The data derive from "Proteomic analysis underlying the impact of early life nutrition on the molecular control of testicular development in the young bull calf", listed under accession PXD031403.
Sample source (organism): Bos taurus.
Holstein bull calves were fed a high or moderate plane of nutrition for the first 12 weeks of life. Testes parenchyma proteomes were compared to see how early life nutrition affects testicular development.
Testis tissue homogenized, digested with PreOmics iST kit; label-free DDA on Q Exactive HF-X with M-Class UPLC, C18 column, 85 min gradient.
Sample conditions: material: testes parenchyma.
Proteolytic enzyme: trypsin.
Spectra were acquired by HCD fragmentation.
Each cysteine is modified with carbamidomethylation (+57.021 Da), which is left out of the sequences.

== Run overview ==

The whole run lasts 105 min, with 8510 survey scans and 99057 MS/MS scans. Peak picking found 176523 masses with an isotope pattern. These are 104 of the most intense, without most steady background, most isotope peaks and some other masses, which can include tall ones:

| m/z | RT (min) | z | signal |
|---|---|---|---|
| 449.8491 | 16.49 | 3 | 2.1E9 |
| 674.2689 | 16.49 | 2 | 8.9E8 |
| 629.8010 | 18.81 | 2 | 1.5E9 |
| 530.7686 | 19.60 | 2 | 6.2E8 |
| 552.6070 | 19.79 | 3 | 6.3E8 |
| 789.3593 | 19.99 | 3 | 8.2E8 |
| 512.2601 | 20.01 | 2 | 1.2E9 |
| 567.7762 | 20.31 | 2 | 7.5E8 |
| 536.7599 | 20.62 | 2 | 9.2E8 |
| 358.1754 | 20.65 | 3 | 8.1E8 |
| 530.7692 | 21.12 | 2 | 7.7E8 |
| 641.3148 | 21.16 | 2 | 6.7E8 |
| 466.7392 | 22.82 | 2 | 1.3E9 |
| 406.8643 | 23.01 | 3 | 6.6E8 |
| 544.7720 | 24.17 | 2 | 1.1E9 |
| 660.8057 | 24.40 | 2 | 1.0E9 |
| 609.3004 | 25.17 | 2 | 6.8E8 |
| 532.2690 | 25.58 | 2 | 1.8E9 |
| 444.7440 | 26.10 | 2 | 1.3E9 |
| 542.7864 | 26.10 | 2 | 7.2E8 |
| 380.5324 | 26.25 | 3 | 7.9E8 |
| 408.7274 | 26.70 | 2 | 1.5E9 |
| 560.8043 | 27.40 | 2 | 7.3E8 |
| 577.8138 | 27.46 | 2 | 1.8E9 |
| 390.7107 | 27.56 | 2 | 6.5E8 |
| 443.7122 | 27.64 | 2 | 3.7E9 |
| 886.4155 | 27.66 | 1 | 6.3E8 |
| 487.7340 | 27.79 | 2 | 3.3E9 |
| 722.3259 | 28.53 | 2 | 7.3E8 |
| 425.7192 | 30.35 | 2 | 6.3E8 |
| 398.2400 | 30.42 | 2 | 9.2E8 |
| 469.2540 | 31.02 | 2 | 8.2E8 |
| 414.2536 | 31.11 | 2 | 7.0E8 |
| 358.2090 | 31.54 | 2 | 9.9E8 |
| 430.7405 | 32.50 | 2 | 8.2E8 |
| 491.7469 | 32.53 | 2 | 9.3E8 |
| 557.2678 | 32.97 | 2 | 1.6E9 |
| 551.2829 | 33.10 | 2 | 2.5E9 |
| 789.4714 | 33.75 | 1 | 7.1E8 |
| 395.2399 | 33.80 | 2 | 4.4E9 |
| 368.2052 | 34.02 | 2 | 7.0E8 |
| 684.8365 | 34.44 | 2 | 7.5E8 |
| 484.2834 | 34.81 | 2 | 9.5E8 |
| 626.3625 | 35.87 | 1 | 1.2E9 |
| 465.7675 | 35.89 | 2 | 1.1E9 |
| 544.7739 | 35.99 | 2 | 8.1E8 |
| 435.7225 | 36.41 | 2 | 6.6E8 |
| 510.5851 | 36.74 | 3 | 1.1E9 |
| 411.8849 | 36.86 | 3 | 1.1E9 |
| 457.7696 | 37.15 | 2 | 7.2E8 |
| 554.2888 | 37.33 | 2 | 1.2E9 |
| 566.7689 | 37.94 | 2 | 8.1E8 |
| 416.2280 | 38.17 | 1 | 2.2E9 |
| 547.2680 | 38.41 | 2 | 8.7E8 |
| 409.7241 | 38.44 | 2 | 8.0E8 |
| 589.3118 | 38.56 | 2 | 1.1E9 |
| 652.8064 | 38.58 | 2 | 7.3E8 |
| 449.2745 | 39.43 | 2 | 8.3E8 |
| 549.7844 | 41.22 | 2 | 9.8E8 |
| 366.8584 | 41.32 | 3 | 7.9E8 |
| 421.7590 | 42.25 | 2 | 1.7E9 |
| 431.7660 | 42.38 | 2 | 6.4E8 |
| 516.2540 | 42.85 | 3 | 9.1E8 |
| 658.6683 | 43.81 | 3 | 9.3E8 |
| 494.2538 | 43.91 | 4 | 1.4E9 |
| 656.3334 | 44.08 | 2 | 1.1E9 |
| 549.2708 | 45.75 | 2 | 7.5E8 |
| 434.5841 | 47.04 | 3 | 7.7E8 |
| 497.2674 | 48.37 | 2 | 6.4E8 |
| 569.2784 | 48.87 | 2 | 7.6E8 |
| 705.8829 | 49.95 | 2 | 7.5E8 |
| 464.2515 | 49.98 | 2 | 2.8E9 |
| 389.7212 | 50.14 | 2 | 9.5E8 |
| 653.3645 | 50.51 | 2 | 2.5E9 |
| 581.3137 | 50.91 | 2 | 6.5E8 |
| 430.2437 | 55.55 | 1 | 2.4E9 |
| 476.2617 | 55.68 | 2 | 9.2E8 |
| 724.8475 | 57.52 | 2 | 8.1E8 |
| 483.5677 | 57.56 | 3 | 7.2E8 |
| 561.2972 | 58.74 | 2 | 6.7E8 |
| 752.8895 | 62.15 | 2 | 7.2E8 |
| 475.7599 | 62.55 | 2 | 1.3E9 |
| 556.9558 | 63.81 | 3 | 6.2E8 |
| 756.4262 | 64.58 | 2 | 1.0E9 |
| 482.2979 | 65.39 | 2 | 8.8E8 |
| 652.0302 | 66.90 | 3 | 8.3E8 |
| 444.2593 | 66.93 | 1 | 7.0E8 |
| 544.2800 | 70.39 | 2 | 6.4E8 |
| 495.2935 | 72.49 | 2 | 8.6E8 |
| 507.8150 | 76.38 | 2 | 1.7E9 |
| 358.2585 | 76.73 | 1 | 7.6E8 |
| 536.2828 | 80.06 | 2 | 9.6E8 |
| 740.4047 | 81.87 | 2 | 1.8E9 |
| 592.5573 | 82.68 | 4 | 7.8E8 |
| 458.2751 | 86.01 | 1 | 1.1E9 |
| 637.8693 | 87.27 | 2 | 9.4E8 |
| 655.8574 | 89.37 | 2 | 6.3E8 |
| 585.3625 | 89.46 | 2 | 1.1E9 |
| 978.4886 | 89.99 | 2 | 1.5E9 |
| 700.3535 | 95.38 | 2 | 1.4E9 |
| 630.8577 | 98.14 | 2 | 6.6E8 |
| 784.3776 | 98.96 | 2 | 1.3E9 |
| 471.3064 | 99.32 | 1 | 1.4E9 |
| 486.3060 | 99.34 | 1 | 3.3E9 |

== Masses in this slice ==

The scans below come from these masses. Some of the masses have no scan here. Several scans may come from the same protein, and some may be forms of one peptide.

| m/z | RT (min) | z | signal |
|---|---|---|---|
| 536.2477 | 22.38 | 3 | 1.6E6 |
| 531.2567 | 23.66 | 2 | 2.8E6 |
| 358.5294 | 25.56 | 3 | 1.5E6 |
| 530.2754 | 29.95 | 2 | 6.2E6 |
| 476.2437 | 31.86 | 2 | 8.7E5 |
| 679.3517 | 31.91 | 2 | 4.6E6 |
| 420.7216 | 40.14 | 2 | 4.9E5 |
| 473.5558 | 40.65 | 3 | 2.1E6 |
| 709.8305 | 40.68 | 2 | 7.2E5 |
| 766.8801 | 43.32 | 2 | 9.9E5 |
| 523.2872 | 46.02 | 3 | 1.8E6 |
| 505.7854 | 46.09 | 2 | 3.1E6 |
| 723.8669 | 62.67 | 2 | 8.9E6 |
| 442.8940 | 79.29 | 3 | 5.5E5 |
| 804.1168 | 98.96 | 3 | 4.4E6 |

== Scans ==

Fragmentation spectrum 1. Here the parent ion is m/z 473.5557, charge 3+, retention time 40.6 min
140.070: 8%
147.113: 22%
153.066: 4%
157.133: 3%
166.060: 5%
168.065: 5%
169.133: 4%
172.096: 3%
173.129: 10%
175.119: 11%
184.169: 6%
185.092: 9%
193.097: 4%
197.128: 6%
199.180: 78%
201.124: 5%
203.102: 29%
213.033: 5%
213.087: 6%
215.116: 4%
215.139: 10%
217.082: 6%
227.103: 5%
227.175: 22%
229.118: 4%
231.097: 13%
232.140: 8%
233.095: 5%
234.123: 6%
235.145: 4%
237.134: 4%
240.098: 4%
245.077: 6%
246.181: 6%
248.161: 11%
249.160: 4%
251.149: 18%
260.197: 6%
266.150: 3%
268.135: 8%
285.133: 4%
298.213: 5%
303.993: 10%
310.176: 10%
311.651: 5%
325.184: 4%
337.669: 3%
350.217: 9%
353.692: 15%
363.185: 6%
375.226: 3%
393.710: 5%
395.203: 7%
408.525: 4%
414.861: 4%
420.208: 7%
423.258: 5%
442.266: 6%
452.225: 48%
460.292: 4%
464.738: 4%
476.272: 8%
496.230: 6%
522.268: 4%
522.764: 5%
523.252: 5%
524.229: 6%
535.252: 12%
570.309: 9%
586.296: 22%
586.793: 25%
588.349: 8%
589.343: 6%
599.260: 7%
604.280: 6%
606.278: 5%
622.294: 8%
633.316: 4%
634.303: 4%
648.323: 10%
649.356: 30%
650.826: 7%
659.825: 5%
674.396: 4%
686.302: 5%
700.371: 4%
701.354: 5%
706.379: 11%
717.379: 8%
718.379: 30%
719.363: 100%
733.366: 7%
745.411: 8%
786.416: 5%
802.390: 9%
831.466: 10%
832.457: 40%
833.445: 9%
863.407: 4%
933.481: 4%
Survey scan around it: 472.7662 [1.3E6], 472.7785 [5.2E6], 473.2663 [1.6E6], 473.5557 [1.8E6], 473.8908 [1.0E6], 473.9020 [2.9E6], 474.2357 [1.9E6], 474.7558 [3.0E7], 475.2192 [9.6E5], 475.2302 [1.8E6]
Best hit: IHVYGYSM[+15.9949]GYGR
Confidence: 90%
Source protein: 14 kDa phosphohistidine phosphatase (PHPT1, Q32PA4)
Annotated peaks: y1 = 175.119 | y2 = 232.140 | y3 = 395.203 | y4 = 452.225 | y5 = 599.260 | b2 = 251.149 | b3 = 350.217 | b6 = 733.366 | y2-NH3 = 215.116 | y6-CH4SO = 622.294 | b7-H2O = 802.390
Probably mixed in: IIALDGDTK, charge 2, m/z 473.27; its peaks: y1 = 147.113 | b2 = 227.175 | y2 = 248.161 | b3 = 298.213 | y3 = 363.185 | y4 = 420.208 | y6 = 648.323

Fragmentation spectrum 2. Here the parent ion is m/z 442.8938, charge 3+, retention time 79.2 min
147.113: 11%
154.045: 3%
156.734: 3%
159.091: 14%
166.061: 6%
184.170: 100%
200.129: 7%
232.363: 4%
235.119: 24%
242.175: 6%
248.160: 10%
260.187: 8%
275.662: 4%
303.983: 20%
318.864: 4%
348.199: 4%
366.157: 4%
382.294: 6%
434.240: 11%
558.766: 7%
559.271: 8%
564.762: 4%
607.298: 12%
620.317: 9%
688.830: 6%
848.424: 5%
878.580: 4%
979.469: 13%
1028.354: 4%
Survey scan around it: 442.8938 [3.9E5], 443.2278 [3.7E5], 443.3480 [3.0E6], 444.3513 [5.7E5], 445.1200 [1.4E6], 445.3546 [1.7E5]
Best hit: LPHMVEWWTK
Confidence: 99%
Source protein: 5'-nucleotidase (NT5C3B, F1MLB9)
Annotated peaks: y1 = 147.113 | y2 = 248.160 | y3 = 434.240 | y4 = 620.317 | y6 = 848.424 | y7 = 979.469 | y8^2+ = 558.766 | y9^2+ = 607.298 | b3 = 348.199 | internal-PHM = 366.157 | imm W = 159.091 | y8^2+ M+1 = 559.271

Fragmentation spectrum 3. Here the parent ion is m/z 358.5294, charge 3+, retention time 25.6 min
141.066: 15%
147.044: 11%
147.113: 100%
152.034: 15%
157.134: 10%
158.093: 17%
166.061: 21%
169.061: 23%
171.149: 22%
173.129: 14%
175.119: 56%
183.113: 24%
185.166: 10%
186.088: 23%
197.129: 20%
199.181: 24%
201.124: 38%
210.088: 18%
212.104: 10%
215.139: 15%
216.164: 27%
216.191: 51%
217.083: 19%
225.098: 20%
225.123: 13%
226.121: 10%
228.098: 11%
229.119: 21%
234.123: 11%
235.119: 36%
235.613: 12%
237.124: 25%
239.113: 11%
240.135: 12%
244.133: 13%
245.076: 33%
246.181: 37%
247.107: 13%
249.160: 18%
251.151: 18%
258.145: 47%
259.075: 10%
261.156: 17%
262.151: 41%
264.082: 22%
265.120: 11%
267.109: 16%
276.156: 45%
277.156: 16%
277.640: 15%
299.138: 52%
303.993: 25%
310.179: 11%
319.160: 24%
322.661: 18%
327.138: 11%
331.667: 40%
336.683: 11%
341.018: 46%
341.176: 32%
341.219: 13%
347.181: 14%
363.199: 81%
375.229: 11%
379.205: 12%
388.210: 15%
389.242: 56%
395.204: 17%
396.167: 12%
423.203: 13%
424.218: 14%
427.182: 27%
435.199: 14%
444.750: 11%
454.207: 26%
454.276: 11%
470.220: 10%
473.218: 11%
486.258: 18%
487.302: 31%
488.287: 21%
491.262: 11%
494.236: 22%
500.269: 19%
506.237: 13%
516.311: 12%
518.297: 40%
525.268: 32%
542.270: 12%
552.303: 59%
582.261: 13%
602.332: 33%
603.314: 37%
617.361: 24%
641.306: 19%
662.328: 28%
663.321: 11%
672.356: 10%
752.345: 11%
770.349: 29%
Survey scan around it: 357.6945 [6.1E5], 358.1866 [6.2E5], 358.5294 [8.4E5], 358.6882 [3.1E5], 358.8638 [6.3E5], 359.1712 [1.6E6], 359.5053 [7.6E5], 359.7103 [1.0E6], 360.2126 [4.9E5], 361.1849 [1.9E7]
Best hit: GQLIHTYNK
Confidence: 99%
Source protein: 5'-nucleotidase (NT5C3B, F1MLB9)
Annotated peaks: y1 = 147.113 | y2 = 261.156 | y3 = 424.218 | y4 = 525.268 | y5 = 662.328 | y5^2+ = 331.667 | y6^2+ = 388.210 | y7^2+ = 444.750 | b2 = 186.088 | y2-NH3 = 244.133 | y5-H2O^2+ = 322.661 | y6-H2O^2+ = 379.205 | y8-NH3^2+ = 500.269 | b2-NH3 = 169.061 | a2 = 158.093

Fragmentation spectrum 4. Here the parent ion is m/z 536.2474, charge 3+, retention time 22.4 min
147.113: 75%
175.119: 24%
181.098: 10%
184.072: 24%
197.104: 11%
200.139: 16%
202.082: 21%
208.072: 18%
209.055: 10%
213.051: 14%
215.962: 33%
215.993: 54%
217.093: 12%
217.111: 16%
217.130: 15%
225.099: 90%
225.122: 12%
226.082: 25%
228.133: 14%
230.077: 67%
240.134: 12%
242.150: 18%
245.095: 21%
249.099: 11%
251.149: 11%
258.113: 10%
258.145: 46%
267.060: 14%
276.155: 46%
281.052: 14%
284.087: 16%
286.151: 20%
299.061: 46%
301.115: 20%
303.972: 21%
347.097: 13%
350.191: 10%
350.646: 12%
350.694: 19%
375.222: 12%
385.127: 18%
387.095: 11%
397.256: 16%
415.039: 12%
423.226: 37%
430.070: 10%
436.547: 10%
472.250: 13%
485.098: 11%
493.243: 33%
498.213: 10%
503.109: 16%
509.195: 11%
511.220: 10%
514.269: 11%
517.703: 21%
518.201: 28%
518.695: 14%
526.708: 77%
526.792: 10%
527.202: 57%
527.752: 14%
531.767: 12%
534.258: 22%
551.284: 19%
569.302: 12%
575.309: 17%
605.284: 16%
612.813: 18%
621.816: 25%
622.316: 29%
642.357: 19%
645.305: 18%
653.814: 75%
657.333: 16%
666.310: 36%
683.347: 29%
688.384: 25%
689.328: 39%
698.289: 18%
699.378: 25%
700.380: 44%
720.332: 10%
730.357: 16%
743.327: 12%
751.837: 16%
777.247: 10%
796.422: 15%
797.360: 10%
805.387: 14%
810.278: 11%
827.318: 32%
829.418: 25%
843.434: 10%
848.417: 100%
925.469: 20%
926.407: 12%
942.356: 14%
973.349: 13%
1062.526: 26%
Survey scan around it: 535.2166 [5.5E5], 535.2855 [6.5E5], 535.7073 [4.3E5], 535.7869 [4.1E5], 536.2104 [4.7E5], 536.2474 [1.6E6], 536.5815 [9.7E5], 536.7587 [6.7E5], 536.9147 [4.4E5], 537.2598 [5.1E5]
Best hit: NDAPM[+15.9949]HEINGDHLK
Confidence: 99%
Source protein: Glypican 4 (GPC4, F1MCX1)
Annotated peaks: y1 = 147.113 | y3 = 397.256 | y5 = 569.302 | y6 = 683.347 | y7 = 796.422 | y8 = 925.469 | y9 = 1062.526 | y9^2+ = 531.767 | y10^2+ = 605.284 | y11^2+ = 653.814 | y12^2+ = 689.328 | b2 = 230.077 | b3 = 301.115 | y5-H2O = 551.284 | y5-H2O^2+ = 276.155 | y6-NH3 = 666.310 | y11-CH4SO^2+ = 621.816 | y11-NH3^2+ = 645.305 | y12-CH4SO^2+ = 657.333 | b2-NH3 = 213.051 | b3-NH3 = 284.087 | a2 = 202.082 | y11-CH4SO^2+ M+1 = 622.316
Probably mixed in: SHCIAEVEK, charge 2, m/z 536.76; its peaks: b2 = 225.099 | y3 = 375.222 | b3 = 385.127 | b4 = 498.213 | y6 = 688.384 | b6 = 698.289 | b7 = 797.360 | y7 = 848.417

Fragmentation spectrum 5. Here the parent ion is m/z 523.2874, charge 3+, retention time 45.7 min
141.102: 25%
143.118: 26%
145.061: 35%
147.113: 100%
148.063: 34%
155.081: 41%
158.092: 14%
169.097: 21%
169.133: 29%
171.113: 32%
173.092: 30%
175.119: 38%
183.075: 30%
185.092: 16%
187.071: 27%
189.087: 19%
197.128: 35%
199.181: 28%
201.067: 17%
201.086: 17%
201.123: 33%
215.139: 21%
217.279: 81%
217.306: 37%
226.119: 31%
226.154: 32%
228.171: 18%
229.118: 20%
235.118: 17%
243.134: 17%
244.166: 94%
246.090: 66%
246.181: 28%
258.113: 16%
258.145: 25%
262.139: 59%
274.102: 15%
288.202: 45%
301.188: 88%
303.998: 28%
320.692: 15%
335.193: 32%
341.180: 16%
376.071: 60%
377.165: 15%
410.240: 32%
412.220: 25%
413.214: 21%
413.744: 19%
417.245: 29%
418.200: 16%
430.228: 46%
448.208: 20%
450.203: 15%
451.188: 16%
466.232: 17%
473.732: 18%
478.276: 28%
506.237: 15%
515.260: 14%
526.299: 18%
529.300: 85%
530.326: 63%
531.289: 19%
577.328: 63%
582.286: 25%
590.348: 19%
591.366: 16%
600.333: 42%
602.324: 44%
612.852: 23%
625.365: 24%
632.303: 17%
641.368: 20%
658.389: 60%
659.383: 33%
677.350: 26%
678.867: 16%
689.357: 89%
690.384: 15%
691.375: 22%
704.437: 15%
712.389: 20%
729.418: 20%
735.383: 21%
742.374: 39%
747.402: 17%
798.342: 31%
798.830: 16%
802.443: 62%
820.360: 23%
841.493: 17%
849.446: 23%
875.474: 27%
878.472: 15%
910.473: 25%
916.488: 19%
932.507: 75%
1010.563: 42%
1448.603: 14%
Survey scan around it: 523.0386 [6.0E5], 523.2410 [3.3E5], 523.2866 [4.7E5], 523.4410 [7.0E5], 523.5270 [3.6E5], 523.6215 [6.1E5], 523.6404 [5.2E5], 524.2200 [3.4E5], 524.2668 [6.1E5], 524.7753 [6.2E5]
Best hit: SGEGVKPSPAQLELR
Confidence: 99%
Source protein: Pyridoxal kinase (PDXK, Q0II59)
Annotated peaks: y1 = 175.119 | y2 = 288.202 | y3 = 417.245 | y4 = 530.326 | y5 = 658.389 | y6 = 729.418 | y7^2+ = 413.744 | y9 = 1010.563 | y13^2+ = 712.389 | b2 = 145.061 | b3 = 274.102 | b8 = 742.374 | b10 = 910.473 | y1-NH3 = 158.092 | y5-NH3 = 641.368 | y5-H2O^2+ = 320.692
Probably mixed in: MNLSAIQDR, charge 2, m/z 524.27; its peaks: b2 = 246.090 | y4 = 531.289 | y5 = 602.324 | y6 = 689.357 | y7 = 802.443 | y8 = 916.488

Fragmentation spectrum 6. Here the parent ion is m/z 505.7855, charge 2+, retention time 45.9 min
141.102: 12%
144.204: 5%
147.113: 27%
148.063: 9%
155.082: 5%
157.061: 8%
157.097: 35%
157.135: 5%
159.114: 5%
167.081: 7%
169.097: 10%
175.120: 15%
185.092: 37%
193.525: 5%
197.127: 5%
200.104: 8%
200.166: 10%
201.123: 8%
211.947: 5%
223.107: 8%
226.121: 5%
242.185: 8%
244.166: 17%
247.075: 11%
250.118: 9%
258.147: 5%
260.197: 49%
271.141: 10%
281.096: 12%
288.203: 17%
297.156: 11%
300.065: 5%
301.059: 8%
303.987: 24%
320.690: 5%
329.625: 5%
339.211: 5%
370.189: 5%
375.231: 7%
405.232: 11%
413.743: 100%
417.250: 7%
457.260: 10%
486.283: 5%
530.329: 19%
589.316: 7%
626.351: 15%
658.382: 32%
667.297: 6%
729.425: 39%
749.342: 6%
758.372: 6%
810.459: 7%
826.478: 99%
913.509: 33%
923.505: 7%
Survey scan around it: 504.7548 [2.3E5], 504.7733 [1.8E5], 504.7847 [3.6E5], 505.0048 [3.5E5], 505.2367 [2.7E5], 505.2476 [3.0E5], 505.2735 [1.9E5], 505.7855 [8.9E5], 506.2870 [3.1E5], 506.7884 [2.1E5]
Compared with scan 5, the neutral mass is about 557.28 Da lighter. Shared peaks include that scan's y1, y2, y3, y4, y5, y6 and y7^2+. Moved by the same mass: scan 5's b8 to 185.092 (b2 here).
Best hit: PSPAQLELR
Confidence: 99%
Source protein: Pyridoxal kinase (PDXK, Q0II59)
Annotated peaks: y1 = 175.120 | y2 = 288.203 | y3 = 417.250 | y4 = 530.329 | y5 = 658.382 | y6 = 729.425 | y7 = 826.478 | y7^2+ = 413.743 | y8 = 913.509 | y8^2+ = 457.260 | b2 = 185.092 | y5-H2O^2+ = 320.690 | y7-NH3^2+ = 405.232 | b2-H2O = 167.081 | a2 = 157.097 | internal-PA-CO = 141.102 | internal-PA = 169.097 | internal-AQ = 200.104 | internal-PAQ = 297.156

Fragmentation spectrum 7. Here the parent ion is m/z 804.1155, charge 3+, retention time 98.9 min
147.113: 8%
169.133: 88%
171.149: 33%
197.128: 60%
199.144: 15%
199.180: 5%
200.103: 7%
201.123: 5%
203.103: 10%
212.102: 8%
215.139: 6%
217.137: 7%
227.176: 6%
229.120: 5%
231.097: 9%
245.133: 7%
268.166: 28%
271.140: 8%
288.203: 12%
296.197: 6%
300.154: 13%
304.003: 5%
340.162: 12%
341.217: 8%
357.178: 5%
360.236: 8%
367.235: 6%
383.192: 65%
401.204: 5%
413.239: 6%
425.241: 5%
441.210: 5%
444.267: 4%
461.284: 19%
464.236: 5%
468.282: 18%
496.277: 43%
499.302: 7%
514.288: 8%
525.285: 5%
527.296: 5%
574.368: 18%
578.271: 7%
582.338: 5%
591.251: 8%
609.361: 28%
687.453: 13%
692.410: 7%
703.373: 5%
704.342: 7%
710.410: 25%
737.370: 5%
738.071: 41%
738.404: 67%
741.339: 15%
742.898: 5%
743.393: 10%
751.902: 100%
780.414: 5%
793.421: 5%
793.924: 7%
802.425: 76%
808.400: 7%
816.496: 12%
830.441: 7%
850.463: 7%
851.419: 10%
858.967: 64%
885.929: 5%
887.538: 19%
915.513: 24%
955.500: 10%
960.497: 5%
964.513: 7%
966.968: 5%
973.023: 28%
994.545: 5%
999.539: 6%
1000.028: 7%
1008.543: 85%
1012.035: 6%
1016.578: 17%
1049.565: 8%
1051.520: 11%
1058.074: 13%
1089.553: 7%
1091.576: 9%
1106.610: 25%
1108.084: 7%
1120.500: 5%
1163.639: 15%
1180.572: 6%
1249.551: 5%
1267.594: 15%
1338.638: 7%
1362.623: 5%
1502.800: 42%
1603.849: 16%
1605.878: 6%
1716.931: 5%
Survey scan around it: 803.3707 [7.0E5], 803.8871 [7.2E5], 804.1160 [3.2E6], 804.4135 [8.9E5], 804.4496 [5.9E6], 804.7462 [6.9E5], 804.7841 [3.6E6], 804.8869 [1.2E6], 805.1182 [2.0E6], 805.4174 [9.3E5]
Best hit: VVPVADIITPNQFEAELLTGRK
Confidence: 99%
Source protein: Pyridoxal kinase (PDXK, Q0II59)
Annotated peaks: y1 = 147.113 | y3 = 360.236 | y4 = 461.284 | y5 = 574.368 | y6 = 687.453 | y7 = 816.496 | y8 = 887.538 | y8^2+ = 444.267 | y9 = 1016.578 | y10 = 1163.639 | y12^2+ = 703.373 | y13 = 1502.800 | y13^2+ = 751.902 | y14 = 1603.849 | y14^2+ = 802.425 | y15 = 1716.931 | y15^2+ = 858.967 | y16^2+ = 915.513 | y17^2+ = 973.023 | y18^2+ = 1008.543 | y19^2+ = 1058.074 | y20^2+ = 1106.610 | y20^3+ = 738.071 | b2 = 199.144 | b3 = 296.197 | y9-NH3 = 999.539 | y13-H2O^2+ = 742.898 | y13-NH3^2+ = 743.393 | y14-H2O^2+ = 793.421 | y14-NH3^2+ = 793.924 | y15-NH3^2+ = 850.463 | y17-NH3^2+ = 964.513 | y18-NH3^2+ = 1000.028 | y19-NH3^2+ = 1049.565 | a2 = 171.149 | internal-VP-CO = 169.133 | internal-VP = 197.128 | internal-II-CO = 199.180 | internal-DI-CO = 201.123 | internal-PN = 212.102 | internal-IT = 215.139 | internal-II = 227.176 | internal-DI = 229.120 | internal-PVA = 268.166 | internal-ADI = 300.154 | internal-PNQ = 340.162 | internal-VPVA = 367.235 | internal-PVAD = 383.192 | internal-ADII = 413.239 | internal-TPNQ = 441.210 | internal-PVADI = 496.277 | internal-PVADII = 609.361 | y20^3+ M+1 = 738.404
Probably mixed in: AGAAASESLFISNHAY, charge 2, m/z 804.89; its peaks: b3 = 200.103 | b4 = 271.140 | y5 = 591.251 | y6 = 704.342 | y9 = 1051.520 | y10 = 1180.572 | y11 = 1267.594 | y12 = 1338.638

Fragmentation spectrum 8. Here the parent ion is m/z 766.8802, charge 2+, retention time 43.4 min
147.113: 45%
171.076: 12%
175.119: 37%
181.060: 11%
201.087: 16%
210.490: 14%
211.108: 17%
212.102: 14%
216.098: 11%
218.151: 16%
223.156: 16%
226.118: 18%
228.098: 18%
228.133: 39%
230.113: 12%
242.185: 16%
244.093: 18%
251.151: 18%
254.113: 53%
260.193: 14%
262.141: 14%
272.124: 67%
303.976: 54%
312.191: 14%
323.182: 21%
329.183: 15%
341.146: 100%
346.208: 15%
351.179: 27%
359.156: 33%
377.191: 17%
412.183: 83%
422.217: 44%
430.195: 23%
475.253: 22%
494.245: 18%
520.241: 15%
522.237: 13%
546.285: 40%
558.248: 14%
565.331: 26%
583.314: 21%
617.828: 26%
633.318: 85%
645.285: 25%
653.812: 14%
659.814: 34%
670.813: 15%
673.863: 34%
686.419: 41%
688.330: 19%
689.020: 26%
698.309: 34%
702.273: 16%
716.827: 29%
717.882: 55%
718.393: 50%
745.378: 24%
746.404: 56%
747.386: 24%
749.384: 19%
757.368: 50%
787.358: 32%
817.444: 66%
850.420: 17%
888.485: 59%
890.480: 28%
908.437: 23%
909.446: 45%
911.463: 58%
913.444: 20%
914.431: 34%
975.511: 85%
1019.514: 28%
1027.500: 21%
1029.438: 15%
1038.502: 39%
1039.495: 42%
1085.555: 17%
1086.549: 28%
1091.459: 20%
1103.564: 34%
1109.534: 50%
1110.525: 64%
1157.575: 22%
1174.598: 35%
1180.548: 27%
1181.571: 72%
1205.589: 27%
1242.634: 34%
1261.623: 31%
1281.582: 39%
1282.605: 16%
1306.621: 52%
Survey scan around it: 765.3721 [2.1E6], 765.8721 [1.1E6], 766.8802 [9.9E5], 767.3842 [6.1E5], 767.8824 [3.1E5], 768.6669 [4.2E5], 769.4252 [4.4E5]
Best hit: [+42.0106]-ASASAQSAALSAEQAK
Confidence: 99%
Source protein: Protein C10 (Q32KM2)
Annotated peaks: y1 = 147.113 | y2 = 218.151 | y3 = 346.208 | y4 = 475.253 | y5 = 546.285 | y6 = 633.318 | y7 = 746.404 | y8 = 817.444 | y9 = 888.485 | y10 = 975.511 | y11 = 1103.564 | y12 = 1174.598 | y13 = 1261.623 | b2 = 201.087 | b3 = 272.124 | b4 = 359.156 | b5 = 430.195 | b6 = 558.248 | b7 = 645.285 | b9 = 787.358 | y3-NH3 = 329.183 | y11-H2O = 1085.555 | y11-NH3 = 1086.549 | y12-NH3 = 1157.575 | b3-H2O = 254.113 | b4-H2O = 341.146 | b5-H2O = 412.183 | b8-H2O = 698.309 | internal-ASA-H2O = 212.102 | internal-ASA = 230.113

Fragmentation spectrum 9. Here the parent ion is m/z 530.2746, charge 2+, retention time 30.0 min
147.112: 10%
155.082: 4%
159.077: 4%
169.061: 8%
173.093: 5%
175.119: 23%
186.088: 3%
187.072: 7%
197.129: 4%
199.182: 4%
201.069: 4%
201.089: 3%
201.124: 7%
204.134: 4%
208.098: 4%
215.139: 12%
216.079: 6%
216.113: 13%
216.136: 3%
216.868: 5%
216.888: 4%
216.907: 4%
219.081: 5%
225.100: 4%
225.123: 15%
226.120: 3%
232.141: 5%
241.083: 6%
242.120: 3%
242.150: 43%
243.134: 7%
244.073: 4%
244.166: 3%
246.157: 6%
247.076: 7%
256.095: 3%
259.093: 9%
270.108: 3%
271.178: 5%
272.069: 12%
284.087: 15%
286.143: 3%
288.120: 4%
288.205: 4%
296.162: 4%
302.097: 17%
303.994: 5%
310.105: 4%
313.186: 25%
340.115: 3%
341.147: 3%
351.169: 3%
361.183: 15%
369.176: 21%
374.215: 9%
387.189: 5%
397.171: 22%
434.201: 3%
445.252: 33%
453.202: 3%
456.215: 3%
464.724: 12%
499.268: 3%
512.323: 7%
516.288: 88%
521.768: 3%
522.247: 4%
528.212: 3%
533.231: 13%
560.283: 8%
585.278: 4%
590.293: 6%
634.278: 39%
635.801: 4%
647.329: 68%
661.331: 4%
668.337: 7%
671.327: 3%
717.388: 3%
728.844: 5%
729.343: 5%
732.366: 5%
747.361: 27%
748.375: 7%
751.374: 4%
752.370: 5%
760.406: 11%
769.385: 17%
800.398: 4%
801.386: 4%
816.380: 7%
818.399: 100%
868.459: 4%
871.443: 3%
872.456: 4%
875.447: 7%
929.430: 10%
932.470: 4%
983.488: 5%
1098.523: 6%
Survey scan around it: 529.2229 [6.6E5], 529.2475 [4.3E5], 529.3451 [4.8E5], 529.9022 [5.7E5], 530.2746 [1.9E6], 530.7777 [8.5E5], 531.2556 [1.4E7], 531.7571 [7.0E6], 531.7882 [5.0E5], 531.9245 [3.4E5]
Best hit: LQALTGDEGR
Confidence: 99%
Source protein: Anamorsin (CIAPIN1, Q5EAC7)
Annotated peaks: y1 = 175.119 | y2 = 232.141 | y3 = 361.183 | y5 = 533.231 | y6 = 634.278 | y7 = 747.361 | y8 = 818.399 | b2 = 242.150 | b3 = 313.186 | y9-NH3 = 929.430 | y9-H2O^2+ = 464.724 | b2-NH3 = 225.123 | b3-NH3 = 296.162 | internal-GDE-H2O = 284.087 | internal-GDE = 302.097 | internal-LTGD = 387.189

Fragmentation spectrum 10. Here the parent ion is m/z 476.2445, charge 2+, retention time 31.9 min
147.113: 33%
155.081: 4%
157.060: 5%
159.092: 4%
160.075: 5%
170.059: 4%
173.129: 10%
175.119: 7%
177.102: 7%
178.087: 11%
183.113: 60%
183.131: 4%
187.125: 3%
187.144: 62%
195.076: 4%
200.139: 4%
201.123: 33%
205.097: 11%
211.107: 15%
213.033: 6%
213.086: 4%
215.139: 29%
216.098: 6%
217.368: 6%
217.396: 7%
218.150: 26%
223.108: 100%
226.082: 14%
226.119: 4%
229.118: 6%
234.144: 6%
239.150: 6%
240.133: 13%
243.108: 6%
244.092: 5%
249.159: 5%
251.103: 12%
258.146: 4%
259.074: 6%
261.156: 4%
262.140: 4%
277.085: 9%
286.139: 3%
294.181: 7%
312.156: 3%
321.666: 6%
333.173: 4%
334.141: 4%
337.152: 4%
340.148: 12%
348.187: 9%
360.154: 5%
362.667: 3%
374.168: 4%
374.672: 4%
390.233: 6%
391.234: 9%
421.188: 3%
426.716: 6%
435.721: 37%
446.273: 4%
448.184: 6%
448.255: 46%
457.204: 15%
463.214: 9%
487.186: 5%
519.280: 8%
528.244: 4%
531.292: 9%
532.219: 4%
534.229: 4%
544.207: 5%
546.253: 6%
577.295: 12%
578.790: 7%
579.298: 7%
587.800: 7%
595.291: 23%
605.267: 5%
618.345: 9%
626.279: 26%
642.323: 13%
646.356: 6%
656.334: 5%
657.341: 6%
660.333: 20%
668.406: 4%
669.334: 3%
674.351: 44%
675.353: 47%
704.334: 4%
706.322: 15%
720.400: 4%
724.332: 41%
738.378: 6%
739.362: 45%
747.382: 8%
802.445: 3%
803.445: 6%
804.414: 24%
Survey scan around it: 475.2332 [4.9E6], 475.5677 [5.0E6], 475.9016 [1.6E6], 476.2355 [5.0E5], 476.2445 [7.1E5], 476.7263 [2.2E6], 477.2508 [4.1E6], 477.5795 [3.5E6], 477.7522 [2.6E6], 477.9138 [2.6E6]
Best hit: FGEVEGVSK
Confidence: 90%
Source protein: Cytidine and dCMP deaminase domain-containing protein 1 (CDADC1, G3N203)
Annotated peaks: y1 = 147.113 | y2 = 234.144 | y4 = 390.233 | y5 = 519.280 | y6 = 618.345 | y7 = 747.382 | y8 = 804.414 | b2 = 205.097 | b3 = 334.141 | a2 = 177.102

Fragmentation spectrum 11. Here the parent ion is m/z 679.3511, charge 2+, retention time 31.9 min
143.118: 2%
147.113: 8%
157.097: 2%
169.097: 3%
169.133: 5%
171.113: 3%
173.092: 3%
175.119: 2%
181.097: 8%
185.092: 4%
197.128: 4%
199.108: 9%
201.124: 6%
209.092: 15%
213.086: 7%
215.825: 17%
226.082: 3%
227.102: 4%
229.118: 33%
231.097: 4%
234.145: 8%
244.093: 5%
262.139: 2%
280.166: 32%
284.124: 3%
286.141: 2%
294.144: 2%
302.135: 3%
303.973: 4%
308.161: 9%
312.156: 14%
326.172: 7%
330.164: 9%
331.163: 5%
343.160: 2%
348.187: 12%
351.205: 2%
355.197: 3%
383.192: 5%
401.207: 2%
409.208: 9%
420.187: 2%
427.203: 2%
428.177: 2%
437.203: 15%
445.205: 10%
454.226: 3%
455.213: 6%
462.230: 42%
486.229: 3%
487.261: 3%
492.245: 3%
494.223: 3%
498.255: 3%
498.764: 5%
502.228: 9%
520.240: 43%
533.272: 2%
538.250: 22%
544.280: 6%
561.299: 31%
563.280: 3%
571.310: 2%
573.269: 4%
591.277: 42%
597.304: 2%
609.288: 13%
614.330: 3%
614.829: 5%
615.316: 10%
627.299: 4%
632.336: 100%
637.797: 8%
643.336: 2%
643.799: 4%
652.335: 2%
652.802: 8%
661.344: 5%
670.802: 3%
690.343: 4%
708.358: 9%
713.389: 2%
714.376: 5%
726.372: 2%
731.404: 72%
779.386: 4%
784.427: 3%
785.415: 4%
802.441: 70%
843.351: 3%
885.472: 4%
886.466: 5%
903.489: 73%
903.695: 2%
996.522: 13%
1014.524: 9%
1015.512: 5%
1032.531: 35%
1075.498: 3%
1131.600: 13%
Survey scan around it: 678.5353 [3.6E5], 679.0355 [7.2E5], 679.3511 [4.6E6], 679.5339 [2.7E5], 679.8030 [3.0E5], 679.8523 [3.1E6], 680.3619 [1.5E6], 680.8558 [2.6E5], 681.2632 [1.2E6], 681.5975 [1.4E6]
Best hit: EPVETAVAVNNSK
Confidence: 99%
Source protein: a variant or close relative of Anamorsin (CIAPIN1, Q5EAC7)
Annotated peaks: y1 = 147.113 | y2 = 234.145 | y3 = 348.187 | y4 = 462.230 | y5 = 561.299 | y6 = 632.336 | y7 = 731.404 | y8 = 802.441 | y9 = 903.489 | y10 = 1032.531 | y11 = 1131.600 | y12^2+ = 614.829 | b2 = 227.102 | b3 = 326.172 | b4 = 455.213 | b6 = 627.299 | b7 = 726.372 | y3-NH3 = 331.163 | y4-NH3 = 445.205 | y6-H2O = 614.330 | y7-H2O = 713.389 | y7-NH3 = 714.376 | y8-H2O = 784.427 | y8-NH3 = 785.415 | y9-H2O = 885.472 | y9-NH3 = 886.466 | y10-H2O = 1014.524 | y10-NH3 = 1015.512 | b2-H2O = 209.092 | b3-H2O = 308.161 | b4-H2O = 437.203 | b5-H2O = 538.250 | b6-H2O = 609.288 | b7-H2O = 708.358 | b8-H2O = 779.386 | a2 = 199.108 | internal-AV-CO = 143.118 | internal-PV-CO = 169.133 | internal-AV = 171.113 | internal-TA = 173.092 | internal-PV = 197.128 | internal-VE-CO = 201.124 | internal-ET-H2O = 213.086 | internal-VE = 229.118 | internal-ET = 231.097 | internal-ETA-H2O = 284.124 | internal-ETA = 302.135 | internal-VET-H2O = 312.156 | internal-VET = 330.164 | internal-PVETA = 498.255

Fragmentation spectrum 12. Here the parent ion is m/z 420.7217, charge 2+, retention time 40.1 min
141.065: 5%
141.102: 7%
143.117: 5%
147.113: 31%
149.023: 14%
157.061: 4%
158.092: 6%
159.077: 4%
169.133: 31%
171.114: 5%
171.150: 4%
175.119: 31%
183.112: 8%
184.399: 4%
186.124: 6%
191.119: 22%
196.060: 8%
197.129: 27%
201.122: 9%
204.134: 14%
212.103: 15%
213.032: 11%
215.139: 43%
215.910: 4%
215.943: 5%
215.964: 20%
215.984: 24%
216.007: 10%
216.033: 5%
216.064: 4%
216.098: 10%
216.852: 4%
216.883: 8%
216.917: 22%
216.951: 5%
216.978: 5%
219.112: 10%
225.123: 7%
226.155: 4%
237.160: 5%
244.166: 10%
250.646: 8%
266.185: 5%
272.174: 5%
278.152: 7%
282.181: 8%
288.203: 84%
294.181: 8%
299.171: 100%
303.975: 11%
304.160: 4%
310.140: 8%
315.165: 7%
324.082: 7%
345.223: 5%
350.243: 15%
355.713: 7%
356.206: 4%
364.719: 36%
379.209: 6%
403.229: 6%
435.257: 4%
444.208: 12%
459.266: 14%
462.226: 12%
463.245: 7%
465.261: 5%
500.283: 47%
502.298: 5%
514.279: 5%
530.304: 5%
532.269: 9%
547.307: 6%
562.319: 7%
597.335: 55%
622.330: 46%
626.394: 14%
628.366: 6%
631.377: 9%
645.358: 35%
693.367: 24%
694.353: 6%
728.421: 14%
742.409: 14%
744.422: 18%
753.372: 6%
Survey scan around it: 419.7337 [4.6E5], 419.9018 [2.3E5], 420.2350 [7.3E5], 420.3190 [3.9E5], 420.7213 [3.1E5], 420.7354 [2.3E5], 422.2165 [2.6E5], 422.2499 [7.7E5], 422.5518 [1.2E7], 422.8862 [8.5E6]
Best hit: FAYNGIR
Confidence: 99%
Source protein: 5'-nucleotidase (NT5C3B, F1MLB9)
Annotated peaks: y1 = 175.119 | y2 = 288.203 | y3 = 345.223 | y4 = 459.266 | y5 = 622.330 | y6 = 693.367 | b2 = 219.112 | y1-NH3 = 158.092 | a2 = 191.119

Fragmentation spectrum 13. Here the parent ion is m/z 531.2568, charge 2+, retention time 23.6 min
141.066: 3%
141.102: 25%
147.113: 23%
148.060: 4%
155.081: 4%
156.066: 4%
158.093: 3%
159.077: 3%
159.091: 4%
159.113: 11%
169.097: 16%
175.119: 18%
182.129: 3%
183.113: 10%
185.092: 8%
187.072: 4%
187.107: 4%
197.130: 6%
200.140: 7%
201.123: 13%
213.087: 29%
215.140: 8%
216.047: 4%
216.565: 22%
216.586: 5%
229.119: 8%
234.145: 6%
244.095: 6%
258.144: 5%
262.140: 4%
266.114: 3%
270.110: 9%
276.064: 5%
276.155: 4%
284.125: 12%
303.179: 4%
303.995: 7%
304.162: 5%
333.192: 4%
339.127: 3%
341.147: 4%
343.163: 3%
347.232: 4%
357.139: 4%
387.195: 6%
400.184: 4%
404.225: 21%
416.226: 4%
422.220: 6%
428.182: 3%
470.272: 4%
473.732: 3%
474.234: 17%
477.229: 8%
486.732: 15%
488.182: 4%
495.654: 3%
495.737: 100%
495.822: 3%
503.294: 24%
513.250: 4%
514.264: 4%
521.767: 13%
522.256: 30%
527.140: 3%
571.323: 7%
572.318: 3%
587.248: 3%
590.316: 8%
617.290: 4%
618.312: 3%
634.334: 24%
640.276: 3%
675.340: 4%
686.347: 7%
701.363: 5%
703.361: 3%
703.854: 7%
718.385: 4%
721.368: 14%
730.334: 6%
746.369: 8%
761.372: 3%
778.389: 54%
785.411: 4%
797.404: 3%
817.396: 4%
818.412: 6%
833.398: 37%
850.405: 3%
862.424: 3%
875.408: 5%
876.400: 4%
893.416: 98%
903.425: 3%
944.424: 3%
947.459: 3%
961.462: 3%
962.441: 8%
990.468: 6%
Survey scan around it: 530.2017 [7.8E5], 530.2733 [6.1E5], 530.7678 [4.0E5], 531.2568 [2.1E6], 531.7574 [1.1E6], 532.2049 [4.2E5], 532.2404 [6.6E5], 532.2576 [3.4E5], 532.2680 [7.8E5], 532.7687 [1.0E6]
Best hit: APDGSMVTQR
Confidence: 99%
Source protein: Pyridoxal kinase (PDXK, Q0II59)
Annotated peaks: y1 = 175.119 | y2 = 303.179 | y3 = 404.225 | y4 = 503.294 | y5 = 634.334 | y6 = 721.368 | y7 = 778.389 | y8 = 893.416 | y9 = 990.468 | y9^2+ = 495.737 | b2 = 169.097 | b3 = 284.125 | b4 = 341.147 | b5 = 428.182 | y1-NH3 = 158.093 | y3-NH3 = 387.195 | y6-H2O = 703.361 | y8-H2O = 875.408 | y9-H2O^2+ = 486.732 | b3-H2O = 266.114 | b7-H2O = 640.276 | a2 = 141.102 | a5 = 400.184 | prec-H2O^2+ = 522.256 | internal-VT-H2O = 183.113 | internal-PD-CO = 185.092 | internal-VT = 201.123 | internal-PD = 213.087 | internal-PDG = 270.110 | internal-PDGS = 357.139 | internal-PDGSM = 488.182 | internal-PDGSMV = 587.248

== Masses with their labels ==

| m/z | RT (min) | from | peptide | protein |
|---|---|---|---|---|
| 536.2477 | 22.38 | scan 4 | NDAPM[+15.9949]HEINGDHLK | GPC4 |
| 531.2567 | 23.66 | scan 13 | APDGSMVTQR | PDXK |
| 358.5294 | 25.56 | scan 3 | GQLIHTYNK | NT5C3B |
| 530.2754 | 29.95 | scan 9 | LQALTGDEGR | CIAPIN1 |
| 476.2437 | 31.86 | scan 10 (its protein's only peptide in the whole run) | FGEVEGVSK | CDADC1 (rests on one peptide) |
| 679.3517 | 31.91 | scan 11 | EPVETAVAVNNSK | a variant or close relative of CIAPIN1 |
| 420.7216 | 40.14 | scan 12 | FAYNGIR | NT5C3B |
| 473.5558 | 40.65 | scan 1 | IHVYGYSM[+15.9949]GYGR | PHPT1 |
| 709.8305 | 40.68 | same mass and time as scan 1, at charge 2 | IHVYGYSM[+15.9949]GYGR | PHPT1 |
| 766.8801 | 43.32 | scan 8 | [+42.0106]-ASASAQSAALSAEQAK | Protein C10 (Q32KM2) |
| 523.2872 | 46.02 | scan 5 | SGEGVKPSPAQLELR | PDXK |
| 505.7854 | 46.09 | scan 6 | PSPAQLELR | PDXK |
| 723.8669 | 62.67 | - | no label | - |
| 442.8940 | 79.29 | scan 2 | LPHMVEWWTK | NT5C3B |
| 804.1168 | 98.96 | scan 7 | VVPVADIITPNQFEAELLTGRK | PDXK |

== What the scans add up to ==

- Scans 2, 3 and 12: 3 peptides of 5'-nucleotidase (NT5C3B, F1MLB9). These scans cover residues 49-55, 99-108 and 197-205 of its 300 residues.
- Scans 5, 6, 7 and 13: 4 peptides of Pyridoxal kinase (PDXK, Q0II59). These scans cover residues 140-161, 209-218 and 278-292 of its 312 residues.
- Scans 9 and 11: 2 peptides of Anamorsin (CIAPIN1, Q5EAC7) or of its close relatives.